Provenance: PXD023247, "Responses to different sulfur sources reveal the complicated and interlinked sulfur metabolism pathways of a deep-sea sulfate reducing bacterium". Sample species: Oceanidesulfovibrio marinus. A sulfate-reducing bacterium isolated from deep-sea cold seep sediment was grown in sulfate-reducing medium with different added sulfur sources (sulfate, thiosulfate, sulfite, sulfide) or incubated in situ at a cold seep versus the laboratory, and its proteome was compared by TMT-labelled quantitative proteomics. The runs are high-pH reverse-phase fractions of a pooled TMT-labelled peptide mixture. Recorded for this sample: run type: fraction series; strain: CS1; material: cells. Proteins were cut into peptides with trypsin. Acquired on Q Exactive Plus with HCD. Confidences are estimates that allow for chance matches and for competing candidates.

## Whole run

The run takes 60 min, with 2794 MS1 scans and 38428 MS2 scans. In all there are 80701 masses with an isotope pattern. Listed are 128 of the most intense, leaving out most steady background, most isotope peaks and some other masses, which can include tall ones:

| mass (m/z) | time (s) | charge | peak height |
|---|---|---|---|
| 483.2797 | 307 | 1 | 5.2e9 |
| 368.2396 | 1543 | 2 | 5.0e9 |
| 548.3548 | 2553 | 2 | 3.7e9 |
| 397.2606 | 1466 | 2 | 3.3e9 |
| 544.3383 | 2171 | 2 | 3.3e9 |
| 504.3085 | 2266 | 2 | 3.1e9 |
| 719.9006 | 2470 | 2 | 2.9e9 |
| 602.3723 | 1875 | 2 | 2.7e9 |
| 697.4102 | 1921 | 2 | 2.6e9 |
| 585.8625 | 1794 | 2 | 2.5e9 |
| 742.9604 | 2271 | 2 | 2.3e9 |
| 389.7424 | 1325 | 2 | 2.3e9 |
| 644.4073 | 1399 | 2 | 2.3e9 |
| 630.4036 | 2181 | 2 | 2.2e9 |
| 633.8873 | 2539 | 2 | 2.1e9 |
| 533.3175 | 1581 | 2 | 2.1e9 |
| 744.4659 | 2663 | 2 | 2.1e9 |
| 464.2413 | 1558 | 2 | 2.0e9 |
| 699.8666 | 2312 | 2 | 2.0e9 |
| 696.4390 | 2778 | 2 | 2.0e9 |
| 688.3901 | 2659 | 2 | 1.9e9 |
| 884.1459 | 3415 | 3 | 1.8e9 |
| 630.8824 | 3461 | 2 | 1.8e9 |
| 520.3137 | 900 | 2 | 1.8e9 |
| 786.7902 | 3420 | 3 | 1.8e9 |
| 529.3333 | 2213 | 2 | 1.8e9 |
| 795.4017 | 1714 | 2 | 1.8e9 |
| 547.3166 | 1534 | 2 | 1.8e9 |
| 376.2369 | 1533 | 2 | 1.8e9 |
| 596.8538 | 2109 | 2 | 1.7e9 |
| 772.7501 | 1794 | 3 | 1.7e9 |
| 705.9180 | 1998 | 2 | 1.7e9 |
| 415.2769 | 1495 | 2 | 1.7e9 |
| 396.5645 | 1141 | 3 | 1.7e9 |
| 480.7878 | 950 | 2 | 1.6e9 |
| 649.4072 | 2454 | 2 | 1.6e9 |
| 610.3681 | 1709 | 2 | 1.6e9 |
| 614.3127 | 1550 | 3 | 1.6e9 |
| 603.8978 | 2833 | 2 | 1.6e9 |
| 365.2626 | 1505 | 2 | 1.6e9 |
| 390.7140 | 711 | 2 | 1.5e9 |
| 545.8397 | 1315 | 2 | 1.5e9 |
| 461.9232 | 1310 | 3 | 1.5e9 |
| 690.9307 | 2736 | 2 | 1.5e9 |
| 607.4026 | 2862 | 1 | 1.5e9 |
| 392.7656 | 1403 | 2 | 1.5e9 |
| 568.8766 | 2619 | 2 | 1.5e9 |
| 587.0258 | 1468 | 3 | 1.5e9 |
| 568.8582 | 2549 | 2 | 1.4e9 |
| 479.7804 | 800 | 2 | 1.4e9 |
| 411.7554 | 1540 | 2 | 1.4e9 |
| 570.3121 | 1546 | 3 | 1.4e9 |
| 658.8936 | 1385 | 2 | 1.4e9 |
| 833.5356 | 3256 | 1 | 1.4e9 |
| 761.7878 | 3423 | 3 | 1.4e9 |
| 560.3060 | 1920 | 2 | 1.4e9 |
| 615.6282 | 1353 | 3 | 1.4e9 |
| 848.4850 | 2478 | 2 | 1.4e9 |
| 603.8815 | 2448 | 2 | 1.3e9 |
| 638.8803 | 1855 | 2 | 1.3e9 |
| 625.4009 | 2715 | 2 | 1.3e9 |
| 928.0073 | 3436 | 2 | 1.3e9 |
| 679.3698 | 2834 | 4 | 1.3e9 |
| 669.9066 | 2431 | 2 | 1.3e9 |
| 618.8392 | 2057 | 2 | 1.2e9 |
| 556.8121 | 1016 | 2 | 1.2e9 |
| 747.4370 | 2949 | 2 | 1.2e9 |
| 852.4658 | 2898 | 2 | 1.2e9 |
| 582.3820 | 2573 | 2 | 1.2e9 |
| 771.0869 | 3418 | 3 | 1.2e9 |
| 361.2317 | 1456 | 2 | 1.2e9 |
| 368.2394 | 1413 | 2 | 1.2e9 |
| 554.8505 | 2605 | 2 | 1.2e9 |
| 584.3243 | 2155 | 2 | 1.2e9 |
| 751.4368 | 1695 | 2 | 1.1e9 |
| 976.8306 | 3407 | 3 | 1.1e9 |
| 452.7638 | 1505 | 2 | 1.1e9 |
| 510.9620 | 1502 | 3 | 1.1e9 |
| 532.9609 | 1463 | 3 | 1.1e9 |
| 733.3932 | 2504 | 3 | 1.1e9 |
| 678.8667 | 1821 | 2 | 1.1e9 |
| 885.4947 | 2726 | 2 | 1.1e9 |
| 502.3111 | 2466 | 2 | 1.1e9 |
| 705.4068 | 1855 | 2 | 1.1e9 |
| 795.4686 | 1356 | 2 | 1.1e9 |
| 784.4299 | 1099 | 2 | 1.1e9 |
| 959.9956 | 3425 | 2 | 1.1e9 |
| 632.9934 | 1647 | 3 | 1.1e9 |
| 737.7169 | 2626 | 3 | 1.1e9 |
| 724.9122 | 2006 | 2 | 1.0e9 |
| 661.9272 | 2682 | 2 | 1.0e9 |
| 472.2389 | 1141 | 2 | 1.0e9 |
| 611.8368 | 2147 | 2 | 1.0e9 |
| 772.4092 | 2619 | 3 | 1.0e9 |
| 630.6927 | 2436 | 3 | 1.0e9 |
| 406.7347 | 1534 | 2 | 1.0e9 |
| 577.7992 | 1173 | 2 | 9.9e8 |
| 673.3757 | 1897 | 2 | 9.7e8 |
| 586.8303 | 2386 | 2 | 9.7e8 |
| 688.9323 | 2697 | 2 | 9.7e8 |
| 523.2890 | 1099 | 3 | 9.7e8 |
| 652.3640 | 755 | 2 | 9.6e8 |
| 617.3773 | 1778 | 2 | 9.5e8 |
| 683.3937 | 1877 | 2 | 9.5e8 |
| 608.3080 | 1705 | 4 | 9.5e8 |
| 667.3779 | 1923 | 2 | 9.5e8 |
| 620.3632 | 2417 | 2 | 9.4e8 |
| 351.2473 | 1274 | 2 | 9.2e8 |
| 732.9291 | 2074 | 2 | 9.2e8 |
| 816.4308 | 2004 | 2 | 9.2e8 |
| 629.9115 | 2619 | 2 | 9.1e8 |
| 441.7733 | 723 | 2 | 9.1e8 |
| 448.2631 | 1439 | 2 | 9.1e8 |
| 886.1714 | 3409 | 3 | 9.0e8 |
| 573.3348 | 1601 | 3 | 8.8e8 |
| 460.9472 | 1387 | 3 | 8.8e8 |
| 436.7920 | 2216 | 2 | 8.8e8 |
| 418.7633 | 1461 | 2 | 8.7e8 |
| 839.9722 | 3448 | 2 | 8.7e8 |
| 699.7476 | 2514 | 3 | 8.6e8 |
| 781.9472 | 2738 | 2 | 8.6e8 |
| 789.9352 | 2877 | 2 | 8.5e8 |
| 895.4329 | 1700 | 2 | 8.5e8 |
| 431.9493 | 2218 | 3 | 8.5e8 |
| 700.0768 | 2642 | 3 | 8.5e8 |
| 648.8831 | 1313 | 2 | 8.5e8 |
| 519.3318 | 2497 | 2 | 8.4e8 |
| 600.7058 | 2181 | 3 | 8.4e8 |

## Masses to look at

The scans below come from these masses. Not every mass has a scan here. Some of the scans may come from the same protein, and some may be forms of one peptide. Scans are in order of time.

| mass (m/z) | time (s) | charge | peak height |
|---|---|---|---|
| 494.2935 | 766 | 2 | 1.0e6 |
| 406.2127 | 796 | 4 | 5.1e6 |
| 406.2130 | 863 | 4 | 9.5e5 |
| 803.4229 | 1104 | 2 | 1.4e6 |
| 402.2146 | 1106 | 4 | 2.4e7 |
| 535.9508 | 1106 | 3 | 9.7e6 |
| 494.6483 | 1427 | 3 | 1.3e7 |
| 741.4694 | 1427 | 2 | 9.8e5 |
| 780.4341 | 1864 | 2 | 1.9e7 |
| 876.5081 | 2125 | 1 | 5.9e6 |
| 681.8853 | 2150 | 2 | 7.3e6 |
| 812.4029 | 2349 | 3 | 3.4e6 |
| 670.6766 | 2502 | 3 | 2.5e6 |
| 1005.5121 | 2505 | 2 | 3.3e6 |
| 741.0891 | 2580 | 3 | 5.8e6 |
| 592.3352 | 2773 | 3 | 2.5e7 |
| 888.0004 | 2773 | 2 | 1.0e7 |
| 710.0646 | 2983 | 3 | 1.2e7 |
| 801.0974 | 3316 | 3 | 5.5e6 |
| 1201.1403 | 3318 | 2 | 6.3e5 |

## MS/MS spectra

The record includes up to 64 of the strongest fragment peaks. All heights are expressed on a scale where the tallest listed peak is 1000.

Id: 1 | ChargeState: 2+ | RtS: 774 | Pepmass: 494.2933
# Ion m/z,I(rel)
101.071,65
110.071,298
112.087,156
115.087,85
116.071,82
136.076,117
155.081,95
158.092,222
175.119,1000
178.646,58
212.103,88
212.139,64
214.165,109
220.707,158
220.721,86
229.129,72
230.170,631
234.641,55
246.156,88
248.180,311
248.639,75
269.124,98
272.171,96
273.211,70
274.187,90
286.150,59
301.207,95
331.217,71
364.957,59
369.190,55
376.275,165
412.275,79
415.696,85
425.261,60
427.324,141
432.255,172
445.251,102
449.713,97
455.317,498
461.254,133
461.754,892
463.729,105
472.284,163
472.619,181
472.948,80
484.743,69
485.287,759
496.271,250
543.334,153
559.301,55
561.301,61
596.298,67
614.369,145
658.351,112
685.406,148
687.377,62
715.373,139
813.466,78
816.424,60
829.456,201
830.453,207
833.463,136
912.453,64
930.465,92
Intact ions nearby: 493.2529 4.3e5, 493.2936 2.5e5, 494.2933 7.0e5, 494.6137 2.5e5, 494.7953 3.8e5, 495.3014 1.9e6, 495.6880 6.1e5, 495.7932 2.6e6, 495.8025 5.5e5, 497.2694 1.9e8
What each peak is:
- y1 +R, 175.12
- y4 +AAQ, 445.25
- y6 +LE, 687.38
- b1 +[+229.1629]-A, 301.21
- b3 +LE, 543.33
- b4 +A, 614.37
- b5 +A, 685.41
- b6 +Q, 813.47
- y1-NH3, 158.09
- y2-NH3, 286.15
- a1, 273.21
- p-H2O(2+), 485.29
- imm(Q), 101.07
- imm(R-NH3), 112.09
- whole tag, 230.17
Rank 1: [+229.1629]-ALEAAQR 0.45
From: Radical SAM core domain-containing protein (DQK91_13165, A0A6P1ZER9), if the peptide is right

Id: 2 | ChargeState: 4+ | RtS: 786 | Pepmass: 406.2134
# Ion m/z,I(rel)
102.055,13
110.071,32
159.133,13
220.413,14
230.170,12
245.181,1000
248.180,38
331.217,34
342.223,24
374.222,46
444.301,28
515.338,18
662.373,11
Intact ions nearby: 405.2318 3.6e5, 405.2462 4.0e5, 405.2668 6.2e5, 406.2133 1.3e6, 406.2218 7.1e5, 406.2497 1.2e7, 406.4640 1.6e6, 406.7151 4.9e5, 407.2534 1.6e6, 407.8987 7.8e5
What each peak is:
- b1 +[+229.1629]-T, 331.22
- b2 +L, 444.30
- b3 +A, 515.34
- y6-CH4SO, 662.37
- imm(E), 102.06
- imm(H), 110.07
- whole tag, 230.17
Rank 1: [+229.1629]-TLAEDHGM[+15.9949]LRPH 0.25
From: GAF domain-containing protein (DQK91_13385, A0A6P1ZES4), if the peptide is right

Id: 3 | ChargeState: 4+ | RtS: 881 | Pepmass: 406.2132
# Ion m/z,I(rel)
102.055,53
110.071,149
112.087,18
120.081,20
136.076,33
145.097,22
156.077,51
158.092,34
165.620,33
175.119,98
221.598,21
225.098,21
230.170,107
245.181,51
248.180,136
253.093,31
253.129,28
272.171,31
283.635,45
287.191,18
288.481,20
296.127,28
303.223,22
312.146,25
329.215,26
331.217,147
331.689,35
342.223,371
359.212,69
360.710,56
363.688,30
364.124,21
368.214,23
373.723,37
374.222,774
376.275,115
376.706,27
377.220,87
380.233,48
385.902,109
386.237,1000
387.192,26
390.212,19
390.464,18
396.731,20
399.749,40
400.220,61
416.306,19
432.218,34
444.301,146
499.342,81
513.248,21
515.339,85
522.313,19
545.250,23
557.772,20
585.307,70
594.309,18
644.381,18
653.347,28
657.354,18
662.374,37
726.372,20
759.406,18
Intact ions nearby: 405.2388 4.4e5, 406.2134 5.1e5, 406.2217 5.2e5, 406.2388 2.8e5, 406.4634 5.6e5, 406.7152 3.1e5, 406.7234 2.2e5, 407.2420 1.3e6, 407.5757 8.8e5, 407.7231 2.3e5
What each peak is:
- y1 +H, 156.08
- y2 +P, 253.13
- y4 +LR, 522.31
- y6 +GM[+15.9949], 726.37
- y6(2+), 363.69
- y7(2+) +H, 432.22
- y7(3+), 288.48
- b1 +[+229.1629]-T, 331.22
- b2 +L, 444.30
- b3 +A, 515.34
- b4 +E, 644.38
- b5 +D, 759.41
- y6-CH4SO, 662.37
- y6-CH4SO(2+), 331.69
- y7-CH4SO(2+), 400.22
- y9-H2O(2+), 545.25
- a1, 303.22
- a2, 416.31
- p-CH4SO(4+), 390.21
- imm(E), 102.06
- imm(H), 110.07
- imm(R-NH3), 112.09
- whole tag, 230.17
- p-CH4SO(4+) 13C, 390.46
Rank 1: [+229.1629]-TLAEDHGM[+15.9949]LRPH 0.99
From: GAF domain-containing protein (DQK91_13385, A0A6P1ZES4)

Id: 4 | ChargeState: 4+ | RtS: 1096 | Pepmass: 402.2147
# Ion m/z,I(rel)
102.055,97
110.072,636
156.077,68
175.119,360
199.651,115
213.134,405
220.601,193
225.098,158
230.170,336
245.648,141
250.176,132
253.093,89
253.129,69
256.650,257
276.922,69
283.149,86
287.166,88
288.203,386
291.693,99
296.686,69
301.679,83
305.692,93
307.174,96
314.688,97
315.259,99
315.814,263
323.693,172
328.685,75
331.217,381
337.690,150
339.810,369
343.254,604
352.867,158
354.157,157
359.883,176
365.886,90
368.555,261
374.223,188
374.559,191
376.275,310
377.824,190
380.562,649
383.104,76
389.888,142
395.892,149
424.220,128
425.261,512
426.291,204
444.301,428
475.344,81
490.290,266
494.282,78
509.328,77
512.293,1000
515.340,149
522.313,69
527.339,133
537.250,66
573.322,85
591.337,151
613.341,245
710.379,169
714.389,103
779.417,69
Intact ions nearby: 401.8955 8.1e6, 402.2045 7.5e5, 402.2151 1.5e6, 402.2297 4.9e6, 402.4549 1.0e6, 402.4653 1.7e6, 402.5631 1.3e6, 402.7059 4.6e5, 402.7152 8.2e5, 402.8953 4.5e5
Relative to scan 3, the neutral mass is about 15.99 Da lighter. The peaks in common include scan 3's b1, b2, b3, y1, y2 and y4. Shifted by that mass, divided by the ion's charge: scan 3's y6 to 710.38, y7(2+) to 424.22, y7(3+) to 283.15.
What each peak is:
- y1 +H, 156.08
- y2 +P, 253.13
- y4 +LR, 522.31
- y6 +GM, 710.38
- y7(2+) +H, 424.22
- y7(3+), 283.15
- b1 +[+229.1629]-T, 331.22
- b2 +L, 444.30
- b3 +A, 515.34
- y9-H2O(2+), 537.25
- b2-H2O, 426.29
- imm(E), 102.06
- imm(H), 110.07
- whole tag, 230.17
Rank 1: [+229.1629]-TLAEDHGMLRPH 0.99
From: GAF domain-containing protein (DQK91_13385, A0A6P1ZES4)

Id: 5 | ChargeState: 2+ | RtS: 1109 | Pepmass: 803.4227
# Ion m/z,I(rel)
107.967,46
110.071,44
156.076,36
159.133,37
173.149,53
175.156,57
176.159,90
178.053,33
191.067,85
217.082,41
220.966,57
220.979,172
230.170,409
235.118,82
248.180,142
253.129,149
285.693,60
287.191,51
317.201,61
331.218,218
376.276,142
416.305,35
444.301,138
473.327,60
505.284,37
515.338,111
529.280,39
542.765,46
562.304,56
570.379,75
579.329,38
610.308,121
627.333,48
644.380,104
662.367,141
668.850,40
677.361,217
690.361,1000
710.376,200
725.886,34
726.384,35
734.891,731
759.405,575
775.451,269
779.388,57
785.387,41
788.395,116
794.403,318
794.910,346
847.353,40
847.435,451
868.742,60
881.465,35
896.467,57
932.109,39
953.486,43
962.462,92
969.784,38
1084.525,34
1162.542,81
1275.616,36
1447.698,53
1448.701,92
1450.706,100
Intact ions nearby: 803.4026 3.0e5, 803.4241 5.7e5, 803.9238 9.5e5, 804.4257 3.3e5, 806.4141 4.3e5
Same neutral mass as scan 4, at another charge and at about the same time. The peaks in common include scan 4's b1, b2, b3, y1, y2 and y6.
What each peak is:
- y1 +H, 156.08
- y2 +P, 253.13
- y6, 710.38
- y7 +H, 847.44
- y8 +D, 962.46
- y10 +AE, 1162.54
- y11 +L, 1275.62
- b1 +[+229.1629]-T, 331.22
- b2 +L, 444.30
- b3 +A, 515.34
- b4 +E, 644.38
- b5 +D, 759.41
- b6 +H, 896.47
- b7 +G, 953.49
- b8 +M, 1084.53
- b8(2+), 542.77
- b10(2+) +LR, 677.36
- b11(2+) +P, 725.89
- y2-H2O, 235.12
- y4-NH3, 505.28
- b10-NH3(2+), 668.85
- a2, 416.31
- p-NH3(2+), 794.91
- imm(H), 110.07
- whole tag, 230.17
- b11(2+) 13C, 726.38
Rank 1: [+229.1629]-TLAEDHGMLRPH 0.99
From: GAF domain-containing protein (DQK91_13385, A0A6P1ZES4)

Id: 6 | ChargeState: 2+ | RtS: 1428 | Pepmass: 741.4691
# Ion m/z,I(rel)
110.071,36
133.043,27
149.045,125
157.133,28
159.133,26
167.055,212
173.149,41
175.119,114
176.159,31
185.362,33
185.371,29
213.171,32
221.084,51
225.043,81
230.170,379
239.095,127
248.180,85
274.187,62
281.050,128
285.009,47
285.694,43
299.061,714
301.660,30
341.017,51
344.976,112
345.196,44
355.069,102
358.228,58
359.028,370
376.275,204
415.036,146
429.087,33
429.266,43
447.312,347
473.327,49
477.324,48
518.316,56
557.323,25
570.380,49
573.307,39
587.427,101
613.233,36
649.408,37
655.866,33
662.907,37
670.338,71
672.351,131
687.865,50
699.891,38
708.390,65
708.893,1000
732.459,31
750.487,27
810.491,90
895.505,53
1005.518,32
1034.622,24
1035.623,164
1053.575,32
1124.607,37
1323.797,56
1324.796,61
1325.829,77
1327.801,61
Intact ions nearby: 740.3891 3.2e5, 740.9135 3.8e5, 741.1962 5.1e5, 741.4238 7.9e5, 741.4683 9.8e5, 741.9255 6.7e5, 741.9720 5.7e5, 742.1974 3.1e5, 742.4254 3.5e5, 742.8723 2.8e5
What each peak is:
- y1 +K[+229.1629], 376.28
- y2 +A, 447.31
- y6, 895.51
- b1 +[+229.1629]-K[+229.1629], 587.43
- b2 +Y, 750.49
- b5 +GLD, 1035.62
- b5(2+), 518.32
- whole tag, 230.17
Rank 1: [+229.1629]-K[+229.1629]YGLDAK[+229.1629] 0.85
From: GAF domain-containing protein (DQK91_13385, A0A6P1ZES4)

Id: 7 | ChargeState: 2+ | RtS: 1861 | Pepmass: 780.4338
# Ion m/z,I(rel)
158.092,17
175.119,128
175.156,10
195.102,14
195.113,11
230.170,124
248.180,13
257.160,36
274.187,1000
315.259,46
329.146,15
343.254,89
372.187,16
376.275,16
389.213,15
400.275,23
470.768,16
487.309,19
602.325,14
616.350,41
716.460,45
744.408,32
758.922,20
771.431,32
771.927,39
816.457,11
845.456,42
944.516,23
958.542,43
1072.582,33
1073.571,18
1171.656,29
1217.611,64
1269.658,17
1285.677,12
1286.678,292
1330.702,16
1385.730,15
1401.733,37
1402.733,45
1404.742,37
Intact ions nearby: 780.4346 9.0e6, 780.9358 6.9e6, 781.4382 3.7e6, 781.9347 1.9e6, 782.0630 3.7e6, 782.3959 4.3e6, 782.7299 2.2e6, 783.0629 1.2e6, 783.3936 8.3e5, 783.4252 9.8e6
What each peak is:
- y1 +R, 175.12
- y2 +V, 274.19
- y3 +D, 389.21
- y5 +NV, 602.33
- y7 +TI, 816.46
- y8 +Q, 944.52
- y11 +GSE, 1217.61
- b1 +[+229.1629]-L, 343.25
- b2 +G, 400.28
- b3 +S, 487.31
- b4 +E, 616.35
- b5 +Q, 744.41
- b6 +T, 845.46
- b7 +I, 958.54
- b8 +N, 1072.58
- b9 +V, 1171.66
- b10 +D, 1286.68
- y1-NH3, 158.09
- y2-NH3, 257.16
- y3-NH3, 372.19
- b10-NH3, 1269.66
- a1, 315.26
- p-H2O(2+), 771.43
- p-NH3(2+), 771.93
- int. NVD, 329.15
- whole tag, 230.17
Rank 1: [+229.1629]-LGSEQTINVDVR 0.99
From: GAF domain-containing protein (DQK91_13385, A0A6P1ZES4)

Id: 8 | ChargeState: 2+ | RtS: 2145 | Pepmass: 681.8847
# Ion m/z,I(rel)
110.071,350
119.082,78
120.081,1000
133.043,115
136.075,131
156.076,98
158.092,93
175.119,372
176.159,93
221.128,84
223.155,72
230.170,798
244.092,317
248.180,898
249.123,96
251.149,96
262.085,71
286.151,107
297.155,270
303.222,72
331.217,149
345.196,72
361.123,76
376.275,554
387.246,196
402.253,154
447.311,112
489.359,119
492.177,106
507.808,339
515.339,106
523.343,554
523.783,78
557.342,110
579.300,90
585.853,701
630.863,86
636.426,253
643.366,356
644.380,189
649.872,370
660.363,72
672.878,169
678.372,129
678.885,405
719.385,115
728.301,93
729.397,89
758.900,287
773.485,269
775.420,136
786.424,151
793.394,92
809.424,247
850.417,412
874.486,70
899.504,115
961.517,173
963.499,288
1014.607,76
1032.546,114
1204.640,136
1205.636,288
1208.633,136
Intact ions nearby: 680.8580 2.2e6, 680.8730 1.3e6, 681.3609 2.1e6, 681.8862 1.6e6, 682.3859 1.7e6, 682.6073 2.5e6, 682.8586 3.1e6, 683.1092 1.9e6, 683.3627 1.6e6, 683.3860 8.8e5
What each peak is:
- y1 +R, 175.12
- y7, 719.39
- y10 +ALE, 1032.55
- b1 +[+229.1629]-T, 331.22
- b2 +A, 402.25
- b3 +L, 515.34
- b4 +E, 644.38
- b5 +M, 775.42
- b6 +V, 874.49
- b7 +S, 961.52
- y1-NH3, 158.09
- y3-NH3, 286.15
- a1, 303.22
- p-H2O(2+), 672.88
- whole tag, 230.17
Rank 1: [+229.1629]-TALEMVSVGAR 0.90
From: Uncharacterized protein (DQK91_08610, A0A6P1ZKN3)

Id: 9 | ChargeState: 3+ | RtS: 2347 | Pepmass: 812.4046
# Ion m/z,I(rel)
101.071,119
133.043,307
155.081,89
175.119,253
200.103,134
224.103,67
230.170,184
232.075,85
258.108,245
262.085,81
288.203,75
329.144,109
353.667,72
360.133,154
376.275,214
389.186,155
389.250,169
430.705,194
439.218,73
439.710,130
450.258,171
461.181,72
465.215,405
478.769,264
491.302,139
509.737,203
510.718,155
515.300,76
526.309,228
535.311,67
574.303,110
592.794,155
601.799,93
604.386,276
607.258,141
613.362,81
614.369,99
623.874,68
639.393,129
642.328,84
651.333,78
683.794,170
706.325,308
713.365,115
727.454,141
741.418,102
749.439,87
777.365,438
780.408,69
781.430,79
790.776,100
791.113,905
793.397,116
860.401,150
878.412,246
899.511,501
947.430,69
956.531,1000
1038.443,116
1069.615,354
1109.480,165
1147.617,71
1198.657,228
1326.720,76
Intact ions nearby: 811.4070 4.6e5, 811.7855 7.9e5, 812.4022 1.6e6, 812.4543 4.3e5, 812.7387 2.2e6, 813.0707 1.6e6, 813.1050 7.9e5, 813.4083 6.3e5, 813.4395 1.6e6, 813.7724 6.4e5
What each peak is:
- y1 +R, 175.12
- y2 +L, 288.20
- y3 +T, 389.25
- y4 +H, 526.31
- y5 +L, 639.39
- y7 +PY, 899.51
- y7(2+), 450.26
- y8 +G, 956.53
- y8(2+), 478.77
- y9 +I, 1069.62
- y9(2+), 535.31
- y10 +E, 1198.66
- y11 +Q, 1326.72
- b3 +[+229.1629]-M[+15.9949]DD, 607.26
- b4 +V, 706.33
- b5 +A, 777.37
- b6 +T, 878.41
- b7 +C[+57.0215], 1038.44
- b8 +A, 1109.48
- b4-CH4SO, 642.33
- b5-CH4SO, 713.37
- b6-H2O, 860.40
- int. GP, 155.08
- int. AQ, 200.10
- int. C[+57.0215]A, 232.08
- int. QE, 258.11
- int. TC[+57.0215], 262.09
- int. AQE, 329.14
- int. C[+57.0215]AQ, 360.13
- int. TC[+57.0215]AQ, 461.18
- imm(Q), 101.07
- imm(C(cam)), 133.04
- whole tag, 230.17
Rank 1: [+229.1629]-M[+15.9949]DDVATC[+57.0215]AQEIGPYLHTLR 0.99
From: GAF domain-containing protein (DQK91_13385, A0A6P1ZES4)

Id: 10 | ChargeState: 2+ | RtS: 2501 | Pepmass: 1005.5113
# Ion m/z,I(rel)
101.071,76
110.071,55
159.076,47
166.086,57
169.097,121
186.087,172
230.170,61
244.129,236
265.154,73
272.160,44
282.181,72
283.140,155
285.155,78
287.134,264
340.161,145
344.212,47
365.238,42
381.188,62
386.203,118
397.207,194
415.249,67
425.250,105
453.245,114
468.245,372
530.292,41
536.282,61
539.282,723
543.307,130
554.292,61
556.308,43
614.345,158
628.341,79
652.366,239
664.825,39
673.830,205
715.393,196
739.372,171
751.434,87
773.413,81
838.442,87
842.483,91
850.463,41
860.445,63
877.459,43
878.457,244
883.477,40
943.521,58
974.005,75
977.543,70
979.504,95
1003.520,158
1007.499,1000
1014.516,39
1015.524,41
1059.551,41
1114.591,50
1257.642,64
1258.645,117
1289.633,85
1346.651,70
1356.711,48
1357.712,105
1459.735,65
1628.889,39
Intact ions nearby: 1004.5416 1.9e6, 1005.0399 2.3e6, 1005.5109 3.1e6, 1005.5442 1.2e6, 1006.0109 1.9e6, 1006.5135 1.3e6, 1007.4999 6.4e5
What each peak is:
- y1 +F, 166.09
- y2 +V, 265.15
- y10, 1003.52
- b1 +[+229.1629]-N, 344.21
- b2 +A, 415.25
- b3 +Q, 543.31
- b4 +A, 614.35
- b5 +T, 715.39
- b6 +Y, 878.46
- b7 +E, 1007.50
- b10 +PGQ, 1289.63
- b11 +G, 1346.65
- b12 +I, 1459.74
- b6-H2O, 860.45
- a6, 850.46
- a7, 979.50
- int. GIT, 272.16
- int. PGQ, 283.14
- int. GQV, 285.16
- int. TGQ, 287.13
- int. PGQG, 340.16
- int. TGQV, 386.20
- int. PGQGI, 453.25
- int. PGQGIT, 554.29
- imm(Q), 101.07
- whole tag, 230.17
Rank 1: [+229.1629]-NAQATYEPGQGITGQVF 0.99
From: GAF domain-containing protein (DQK91_13385, A0A6P1ZES4)

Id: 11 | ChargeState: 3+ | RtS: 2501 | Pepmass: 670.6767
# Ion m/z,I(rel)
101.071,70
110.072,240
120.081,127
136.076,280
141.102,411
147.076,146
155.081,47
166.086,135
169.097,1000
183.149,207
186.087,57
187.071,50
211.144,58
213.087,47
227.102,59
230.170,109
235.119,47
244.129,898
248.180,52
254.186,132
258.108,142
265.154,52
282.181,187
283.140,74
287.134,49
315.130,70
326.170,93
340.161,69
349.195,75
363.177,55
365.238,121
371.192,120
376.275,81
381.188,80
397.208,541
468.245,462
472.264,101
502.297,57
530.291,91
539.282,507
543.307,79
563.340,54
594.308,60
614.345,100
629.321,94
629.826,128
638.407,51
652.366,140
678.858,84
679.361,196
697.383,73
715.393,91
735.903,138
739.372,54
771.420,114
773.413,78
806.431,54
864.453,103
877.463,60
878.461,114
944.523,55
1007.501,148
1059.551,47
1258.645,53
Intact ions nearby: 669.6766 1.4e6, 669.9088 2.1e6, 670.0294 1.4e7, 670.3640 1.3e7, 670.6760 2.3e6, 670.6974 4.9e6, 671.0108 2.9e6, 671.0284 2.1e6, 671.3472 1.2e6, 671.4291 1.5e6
The same neutral mass as scan 10, in a different charge state and at about the same time. The peaks in common include that scan's b3, b4, b5, b6, b7, y1 and y2.
What each peak is:
- y1 +F, 166.09
- y2 +V, 265.15
- b3 +[+229.1629]-NAQ, 543.31
- b4 +A, 614.35
- b5 +T, 715.39
- b6 +Y, 878.46
- b7 +E, 1007.50
- b5-H2O, 697.38
- imm(Q), 101.07
- imm(F), 120.08
- imm(Y), 136.08
- whole tag, 230.17
Rank 1: [+229.1629]-NAQATYEPGQGITGQVF 0.90
From: GAF domain-containing protein (DQK91_13385, A0A6P1ZES4)

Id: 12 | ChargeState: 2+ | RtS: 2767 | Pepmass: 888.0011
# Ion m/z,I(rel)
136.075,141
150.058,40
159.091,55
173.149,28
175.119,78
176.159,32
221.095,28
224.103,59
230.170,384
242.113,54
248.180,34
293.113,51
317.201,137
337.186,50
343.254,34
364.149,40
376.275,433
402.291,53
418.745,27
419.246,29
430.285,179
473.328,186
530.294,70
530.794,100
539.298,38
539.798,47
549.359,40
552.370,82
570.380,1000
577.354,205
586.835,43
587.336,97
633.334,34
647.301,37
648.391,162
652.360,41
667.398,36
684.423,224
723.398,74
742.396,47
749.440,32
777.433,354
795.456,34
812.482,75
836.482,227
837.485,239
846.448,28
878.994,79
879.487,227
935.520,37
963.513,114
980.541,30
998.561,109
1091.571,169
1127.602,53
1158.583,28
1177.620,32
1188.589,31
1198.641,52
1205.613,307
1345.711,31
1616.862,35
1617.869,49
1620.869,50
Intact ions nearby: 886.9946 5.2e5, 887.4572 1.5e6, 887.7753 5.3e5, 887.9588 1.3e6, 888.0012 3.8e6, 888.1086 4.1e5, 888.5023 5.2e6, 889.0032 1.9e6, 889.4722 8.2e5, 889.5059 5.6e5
What each peak is:
- y1 +K[+229.1629], 376.28
- y2 +P, 473.33
- y3 +P, 570.38
- y4 +N, 684.42
- y5 +Q, 812.48
- y6 +W, 998.56
- y7 +E, 1127.60
- y8 +A, 1198.64
- y9 +F, 1345.71
- b1 +[+229.1629]-S, 317.20
- b2 +L, 430.29
- b3 +F, 577.35
- b4 +A, 648.39
- b5 +E, 777.43
- b6 +W, 963.51
- b7 +Q, 1091.57
- b8 +N, 1205.61
- y3-H2O, 552.37
- y4-NH3, 667.40
- y5-NH3, 795.46
- b8-NH3, 1188.59
- a2, 402.29
- a3, 549.36
- a5, 749.44
- a6, 935.52
- a8, 1177.62
- p-H2O(2+), 878.99
- p-NH3(2+), 879.49
- imm(W), 159.09
- whole tag, 230.17
Rank 1: [+229.1629]-SLFAEWQNPPK[+229.1629] 0.99
From: Glycosyltransferase family 2 protein (E8L03_15695, A0ABX6NI75)

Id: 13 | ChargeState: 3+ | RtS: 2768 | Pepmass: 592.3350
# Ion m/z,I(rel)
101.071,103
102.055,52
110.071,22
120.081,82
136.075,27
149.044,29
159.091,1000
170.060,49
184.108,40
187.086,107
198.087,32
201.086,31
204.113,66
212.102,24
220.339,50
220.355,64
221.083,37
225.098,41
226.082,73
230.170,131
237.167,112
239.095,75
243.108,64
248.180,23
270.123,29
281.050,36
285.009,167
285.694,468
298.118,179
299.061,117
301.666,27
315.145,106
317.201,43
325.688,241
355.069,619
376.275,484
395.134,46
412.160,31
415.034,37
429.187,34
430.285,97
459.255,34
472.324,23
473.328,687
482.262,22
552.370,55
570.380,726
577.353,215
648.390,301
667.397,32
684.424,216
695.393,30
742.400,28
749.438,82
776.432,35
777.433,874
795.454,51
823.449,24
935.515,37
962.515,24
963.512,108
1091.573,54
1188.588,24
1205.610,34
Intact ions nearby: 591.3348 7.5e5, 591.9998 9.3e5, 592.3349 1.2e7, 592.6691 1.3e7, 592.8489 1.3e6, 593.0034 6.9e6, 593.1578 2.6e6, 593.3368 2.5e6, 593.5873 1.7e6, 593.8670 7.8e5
The same neutral mass as scan 12, at another charge and at about the same time. Shared peaks include scan 12's b5, b6, b7, b8, y1, y2, y3 and y4.
What each peak is:
- y1 +K[+229.1629], 376.28
- y2 +P, 473.33
- y2(2+), 237.17
- y3 +P, 570.38
- y3(2+), 285.69
- y4 +N, 684.42
- b1 +[+229.1629]-S, 317.20
- b2 +L, 430.29
- b3 +F, 577.35
- b4 +A, 648.39
- b5 +E, 777.43
- b6 +W, 963.51
- b7 +Q, 1091.57
- b8 +N, 1205.61
- y3-H2O, 552.37
- y4-NH3, 667.40
- y5-NH3, 795.45
- b8-NH3, 1188.59
- a5, 749.44
- a6, 935.52
- int. NP-CO, 184.11
- int. AE, 201.09
- int. NP, 212.10
- int. QN, 243.11
- int. WQ, 315.15
- int. WQN, 429.19
- imm(Q), 101.07
- imm(E), 102.06
- imm(F), 120.08
- imm(W), 159.09
- whole tag, 230.17
Rank 1: [+229.1629]-SLFAEWQNPPK[+229.1629] 0.99
From: Glycosyltransferase family 2 protein (E8L03_15695, A0ABX6NI75)

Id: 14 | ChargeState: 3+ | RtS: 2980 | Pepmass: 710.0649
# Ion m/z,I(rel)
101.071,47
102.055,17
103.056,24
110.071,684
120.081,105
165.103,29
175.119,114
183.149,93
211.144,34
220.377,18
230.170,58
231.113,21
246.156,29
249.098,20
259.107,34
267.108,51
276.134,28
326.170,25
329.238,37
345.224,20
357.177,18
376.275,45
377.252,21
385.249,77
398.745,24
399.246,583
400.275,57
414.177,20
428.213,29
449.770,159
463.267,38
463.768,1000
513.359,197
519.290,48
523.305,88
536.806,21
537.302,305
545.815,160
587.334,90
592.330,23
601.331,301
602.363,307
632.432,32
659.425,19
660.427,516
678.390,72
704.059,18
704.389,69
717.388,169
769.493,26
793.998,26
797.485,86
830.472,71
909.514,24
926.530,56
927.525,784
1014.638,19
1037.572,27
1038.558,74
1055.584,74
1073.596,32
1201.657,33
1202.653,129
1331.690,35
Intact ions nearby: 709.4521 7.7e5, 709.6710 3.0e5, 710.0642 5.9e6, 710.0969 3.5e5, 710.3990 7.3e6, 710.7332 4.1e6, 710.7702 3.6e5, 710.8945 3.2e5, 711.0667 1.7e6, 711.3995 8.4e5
What each peak is:
- y1 +R, 175.12
- y2 +A, 246.16
- y3 +V, 345.22
- y6 +GSL, 602.36
- y7 +D, 717.39
- y8 +I, 830.47
- y9 +P, 927.53
- y10 +Q, 1055.58
- y11 +F, 1202.65
- y12 +E, 1331.69
- b1 +[+229.1629]-V, 329.24
- b2 +A, 400.28
- b3 +L, 513.36
- b4 +F, 660.43
- b5 +H, 797.49
- b5(2+), 399.25
- b6 +E, 926.53
- b6(2+), 463.77
- b7 +F, 1073.60
- b7(2+), 537.30
- b8 +Q, 1201.66
- b8(2+), 601.33
- y9-H2O, 909.51
- y10-H2O, 1037.57
- y10-NH3, 1038.56
- y10-H2O(2+), 519.29
- b8-H2O(2+), 592.33
- a4, 632.43
- a5, 769.49
- p-H2O(3+), 704.06
- p-NH3(3+), 704.39
- int. PI-CO, 183.15
- int. PI, 211.14
- int. HE-H2O, 249.10
- int. HE, 267.11
- int. FQ, 276.13
- int. PID, 326.17
- int. FHE, 414.18
- imm(Q), 101.07
- imm(E), 102.06
- imm(H), 110.07
- imm(F), 120.08
- whole tag, 230.17
Rank 1: [+229.1629]-VALFHEFQPIDGSLVAR 0.99
From: Uncharacterized protein (DQK91_08610, A0A6P1ZKN3)

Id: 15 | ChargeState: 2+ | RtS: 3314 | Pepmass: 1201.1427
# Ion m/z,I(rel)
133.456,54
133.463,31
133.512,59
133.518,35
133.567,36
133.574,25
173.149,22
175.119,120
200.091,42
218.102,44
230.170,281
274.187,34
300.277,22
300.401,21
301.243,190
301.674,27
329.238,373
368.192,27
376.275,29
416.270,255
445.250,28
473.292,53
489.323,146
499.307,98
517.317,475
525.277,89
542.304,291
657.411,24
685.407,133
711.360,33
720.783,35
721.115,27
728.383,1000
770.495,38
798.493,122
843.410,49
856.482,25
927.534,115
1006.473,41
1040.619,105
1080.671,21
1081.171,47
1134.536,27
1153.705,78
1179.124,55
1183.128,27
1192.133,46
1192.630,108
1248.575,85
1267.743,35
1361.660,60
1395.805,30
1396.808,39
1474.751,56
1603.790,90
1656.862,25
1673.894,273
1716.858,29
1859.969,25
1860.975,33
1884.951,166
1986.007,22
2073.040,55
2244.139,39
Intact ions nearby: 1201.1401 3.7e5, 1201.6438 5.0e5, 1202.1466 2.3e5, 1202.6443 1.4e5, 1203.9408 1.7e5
What each peak is:
- y1 +R, 175.12
- y2 +V, 274.19
- y4 +GN, 445.25
- y5 +P, 542.30
- y6 +W, 728.38
- y7 +D, 843.41
- y8 +Y, 1006.47
- y9 +Q, 1134.54
- y10 +N, 1248.58
- y11 +L, 1361.66
- y12 +L, 1474.75
- y13 +E, 1603.79
- y14 +I, 1716.86
- y16 +PA, 1884.95
- y17 +T, 1986.01
- y18 +S, 2073.04
- b1 +[+229.1629]-V, 329.24
- b2 +S, 416.27
- b3 +T, 517.32
- b5 +PA, 685.41
- b6 +I, 798.49
- b7 +E, 927.53
- b8 +L, 1040.62
- b9 +L, 1153.71
- b10 +N, 1267.74
- b11 +Q, 1395.81
- b13 +YD, 1673.89
- b14 +W, 1859.97
- y5-NH3, 525.28
- y6-NH3, 711.36
- b3-H2O, 499.31
- b13-NH3, 1656.86
- a1, 301.24
- a3, 489.32
- a5, 657.41
- a6, 770.50
- p-H2O(2+), 1192.13
- p-NH3(2+), 1192.63
- int. PGNV, 368.19
- whole tag, 230.17
- b11 13C, 1396.81
- b14 13C, 1860.98
Rank 1: [+229.1629]-VSTPAIELLNQYDWPGNVR 0.99
From: GAF domain-containing protein (DQK91_13385, A0A6P1ZES4)

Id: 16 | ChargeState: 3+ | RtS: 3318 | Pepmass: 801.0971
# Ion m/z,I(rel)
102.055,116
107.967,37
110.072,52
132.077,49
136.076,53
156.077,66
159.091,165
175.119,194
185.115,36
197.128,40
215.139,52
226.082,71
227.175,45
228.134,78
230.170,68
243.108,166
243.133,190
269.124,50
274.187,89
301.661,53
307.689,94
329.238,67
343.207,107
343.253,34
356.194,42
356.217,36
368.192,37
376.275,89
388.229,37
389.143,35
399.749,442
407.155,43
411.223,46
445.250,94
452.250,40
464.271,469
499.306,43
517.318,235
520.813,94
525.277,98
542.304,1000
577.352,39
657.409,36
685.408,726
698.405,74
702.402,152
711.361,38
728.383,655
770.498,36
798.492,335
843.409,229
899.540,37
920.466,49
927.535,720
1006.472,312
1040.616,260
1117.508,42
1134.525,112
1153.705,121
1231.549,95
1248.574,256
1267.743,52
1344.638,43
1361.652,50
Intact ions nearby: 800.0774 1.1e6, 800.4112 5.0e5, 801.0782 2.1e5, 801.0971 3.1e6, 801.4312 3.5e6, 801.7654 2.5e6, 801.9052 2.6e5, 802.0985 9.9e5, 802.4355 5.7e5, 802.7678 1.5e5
Same neutral mass as scan 15, in a different charge state and at about the same time. The peaks in common include scan 15's y4, y5, y6, y7, y8, y9, y10 and y11.
What each peak is:
- y1 +R, 175.12
- y2 +V, 274.19
- y3 +N, 388.23
- y4 +G, 445.25
- y5 +P, 542.30
- y6 +W, 728.38
- y7 +D, 843.41
- y8 +Y, 1006.47
- y9 +Q, 1134.53
- y10 +N, 1248.57
- y11 +L, 1361.65
- b1 +[+229.1629]-V, 329.24
- b3 +ST, 517.32
- b5 +PA, 685.41
- b6 +I, 798.49
- b7 +E, 927.54
- b8 +L, 1040.62
- b9 +L, 1153.71
- b10 +N, 1267.74
- y5-NH3, 525.28
- y6-NH3, 711.36
- y9-NH3, 1117.51
- y10-NH3, 1231.55
- y11-NH3, 1344.64
- b3-H2O, 499.31
- a5, 657.41
- a6, 770.50
- a7, 899.54
- int. IE-CO, 215.14
- int. LL, 227.18
- int. LN, 228.13
- int. NQ, 243.11
- int. IE, 243.13
- int. PGN, 269.12
- int. LNQ, 356.19
- int. IEL, 356.22
- int. PGNV, 368.19
- int. QYD, 407.16
- int. PAIE, 411.22
- imm(E), 102.06
- imm(Y), 136.08
- imm(W), 159.09
- whole tag, 230.17
Rank 1: [+229.1629]-VSTPAIELLNQYDWPGNVR 0.99
From: GAF domain-containing protein (DQK91_13385, A0A6P1ZES4)

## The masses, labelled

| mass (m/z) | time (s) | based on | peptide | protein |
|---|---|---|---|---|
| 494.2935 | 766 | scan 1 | [+229.1629]-ALEAAQR (only a guess) | Radical SAM core domain-containing protein (A0A6P1ZER9), if the peptide is right |
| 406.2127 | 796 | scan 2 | [+229.1629]-TLAEDHGM[+15.9949]LRPH (only a guess) | GAF domain-containing protein (A0A6P1ZES4), if the peptide is right |
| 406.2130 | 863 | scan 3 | [+229.1629]-TLAEDHGM[+15.9949]LRPH | GAF domain-containing protein (A0A6P1ZES4) |
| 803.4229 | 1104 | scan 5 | [+229.1629]-TLAEDHGMLRPH | GAF domain-containing protein (A0A6P1ZES4) |
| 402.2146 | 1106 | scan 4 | [+229.1629]-TLAEDHGMLRPH | GAF domain-containing protein (A0A6P1ZES4) |
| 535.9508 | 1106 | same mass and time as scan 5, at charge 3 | [+229.1629]-TLAEDHGMLRPH | GAF domain-containing protein (A0A6P1ZES4) |
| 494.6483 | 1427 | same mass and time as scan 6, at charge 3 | [+229.1629]-K[+229.1629]YGLDAK[+229.1629] | GAF domain-containing protein (A0A6P1ZES4) |
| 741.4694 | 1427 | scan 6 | [+229.1629]-K[+229.1629]YGLDAK[+229.1629] | GAF domain-containing protein (A0A6P1ZES4) |
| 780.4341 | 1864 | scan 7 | [+229.1629]-LGSEQTINVDVR | GAF domain-containing protein (A0A6P1ZES4) |
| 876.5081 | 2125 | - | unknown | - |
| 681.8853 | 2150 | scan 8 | [+229.1629]-TALEMVSVGAR | Uncharacterized protein (A0A6P1ZKN3) |
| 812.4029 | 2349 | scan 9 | [+229.1629]-M[+15.9949]DDVATC[+57.0215]AQEIGPYLHTLR | GAF domain-containing protein (A0A6P1ZES4) |
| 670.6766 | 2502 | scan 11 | [+229.1629]-NAQATYEPGQGITGQVF | GAF domain-containing protein (A0A6P1ZES4) |
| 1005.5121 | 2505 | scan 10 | [+229.1629]-NAQATYEPGQGITGQVF | GAF domain-containing protein (A0A6P1ZES4) |
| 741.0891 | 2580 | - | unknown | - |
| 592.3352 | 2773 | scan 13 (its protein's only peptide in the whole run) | [+229.1629]-SLFAEWQNPPK[+229.1629] | Glycosyltransferase family 2 protein (A0ABX6NI75) (rests on one peptide) |
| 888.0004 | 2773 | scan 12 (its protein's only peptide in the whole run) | [+229.1629]-SLFAEWQNPPK[+229.1629] | Glycosyltransferase family 2 protein (A0ABX6NI75) (rests on one peptide) |
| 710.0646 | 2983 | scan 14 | [+229.1629]-VALFHEFQPIDGSLVAR | Uncharacterized protein (A0A6P1ZKN3) |
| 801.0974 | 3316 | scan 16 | [+229.1629]-VSTPAIELLNQYDWPGNVR | GAF domain-containing protein (A0A6P1ZES4) |
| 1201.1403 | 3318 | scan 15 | [+229.1629]-VSTPAIELLNQYDWPGNVR | GAF domain-containing protein (A0A6P1ZES4) |

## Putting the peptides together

- Scans 3, 4, 5, 6, 7, 9, 10, 11, 15 and 16: 6 peptides of GAF domain-containing protein (DQK91_13385, A0A6P1ZES4). These scans cover residues 1-19, 41-52, 74-90, 332-343, 408-426 and 510-516 of its 526 residues. Scan 2 may belong here too.
- Scans 8 and 14: 2 peptides of Uncharacterized protein (DQK91_08610, A0A6P1ZKN3). These scans cover residues 41-57 and 88-98 of its 161 residues.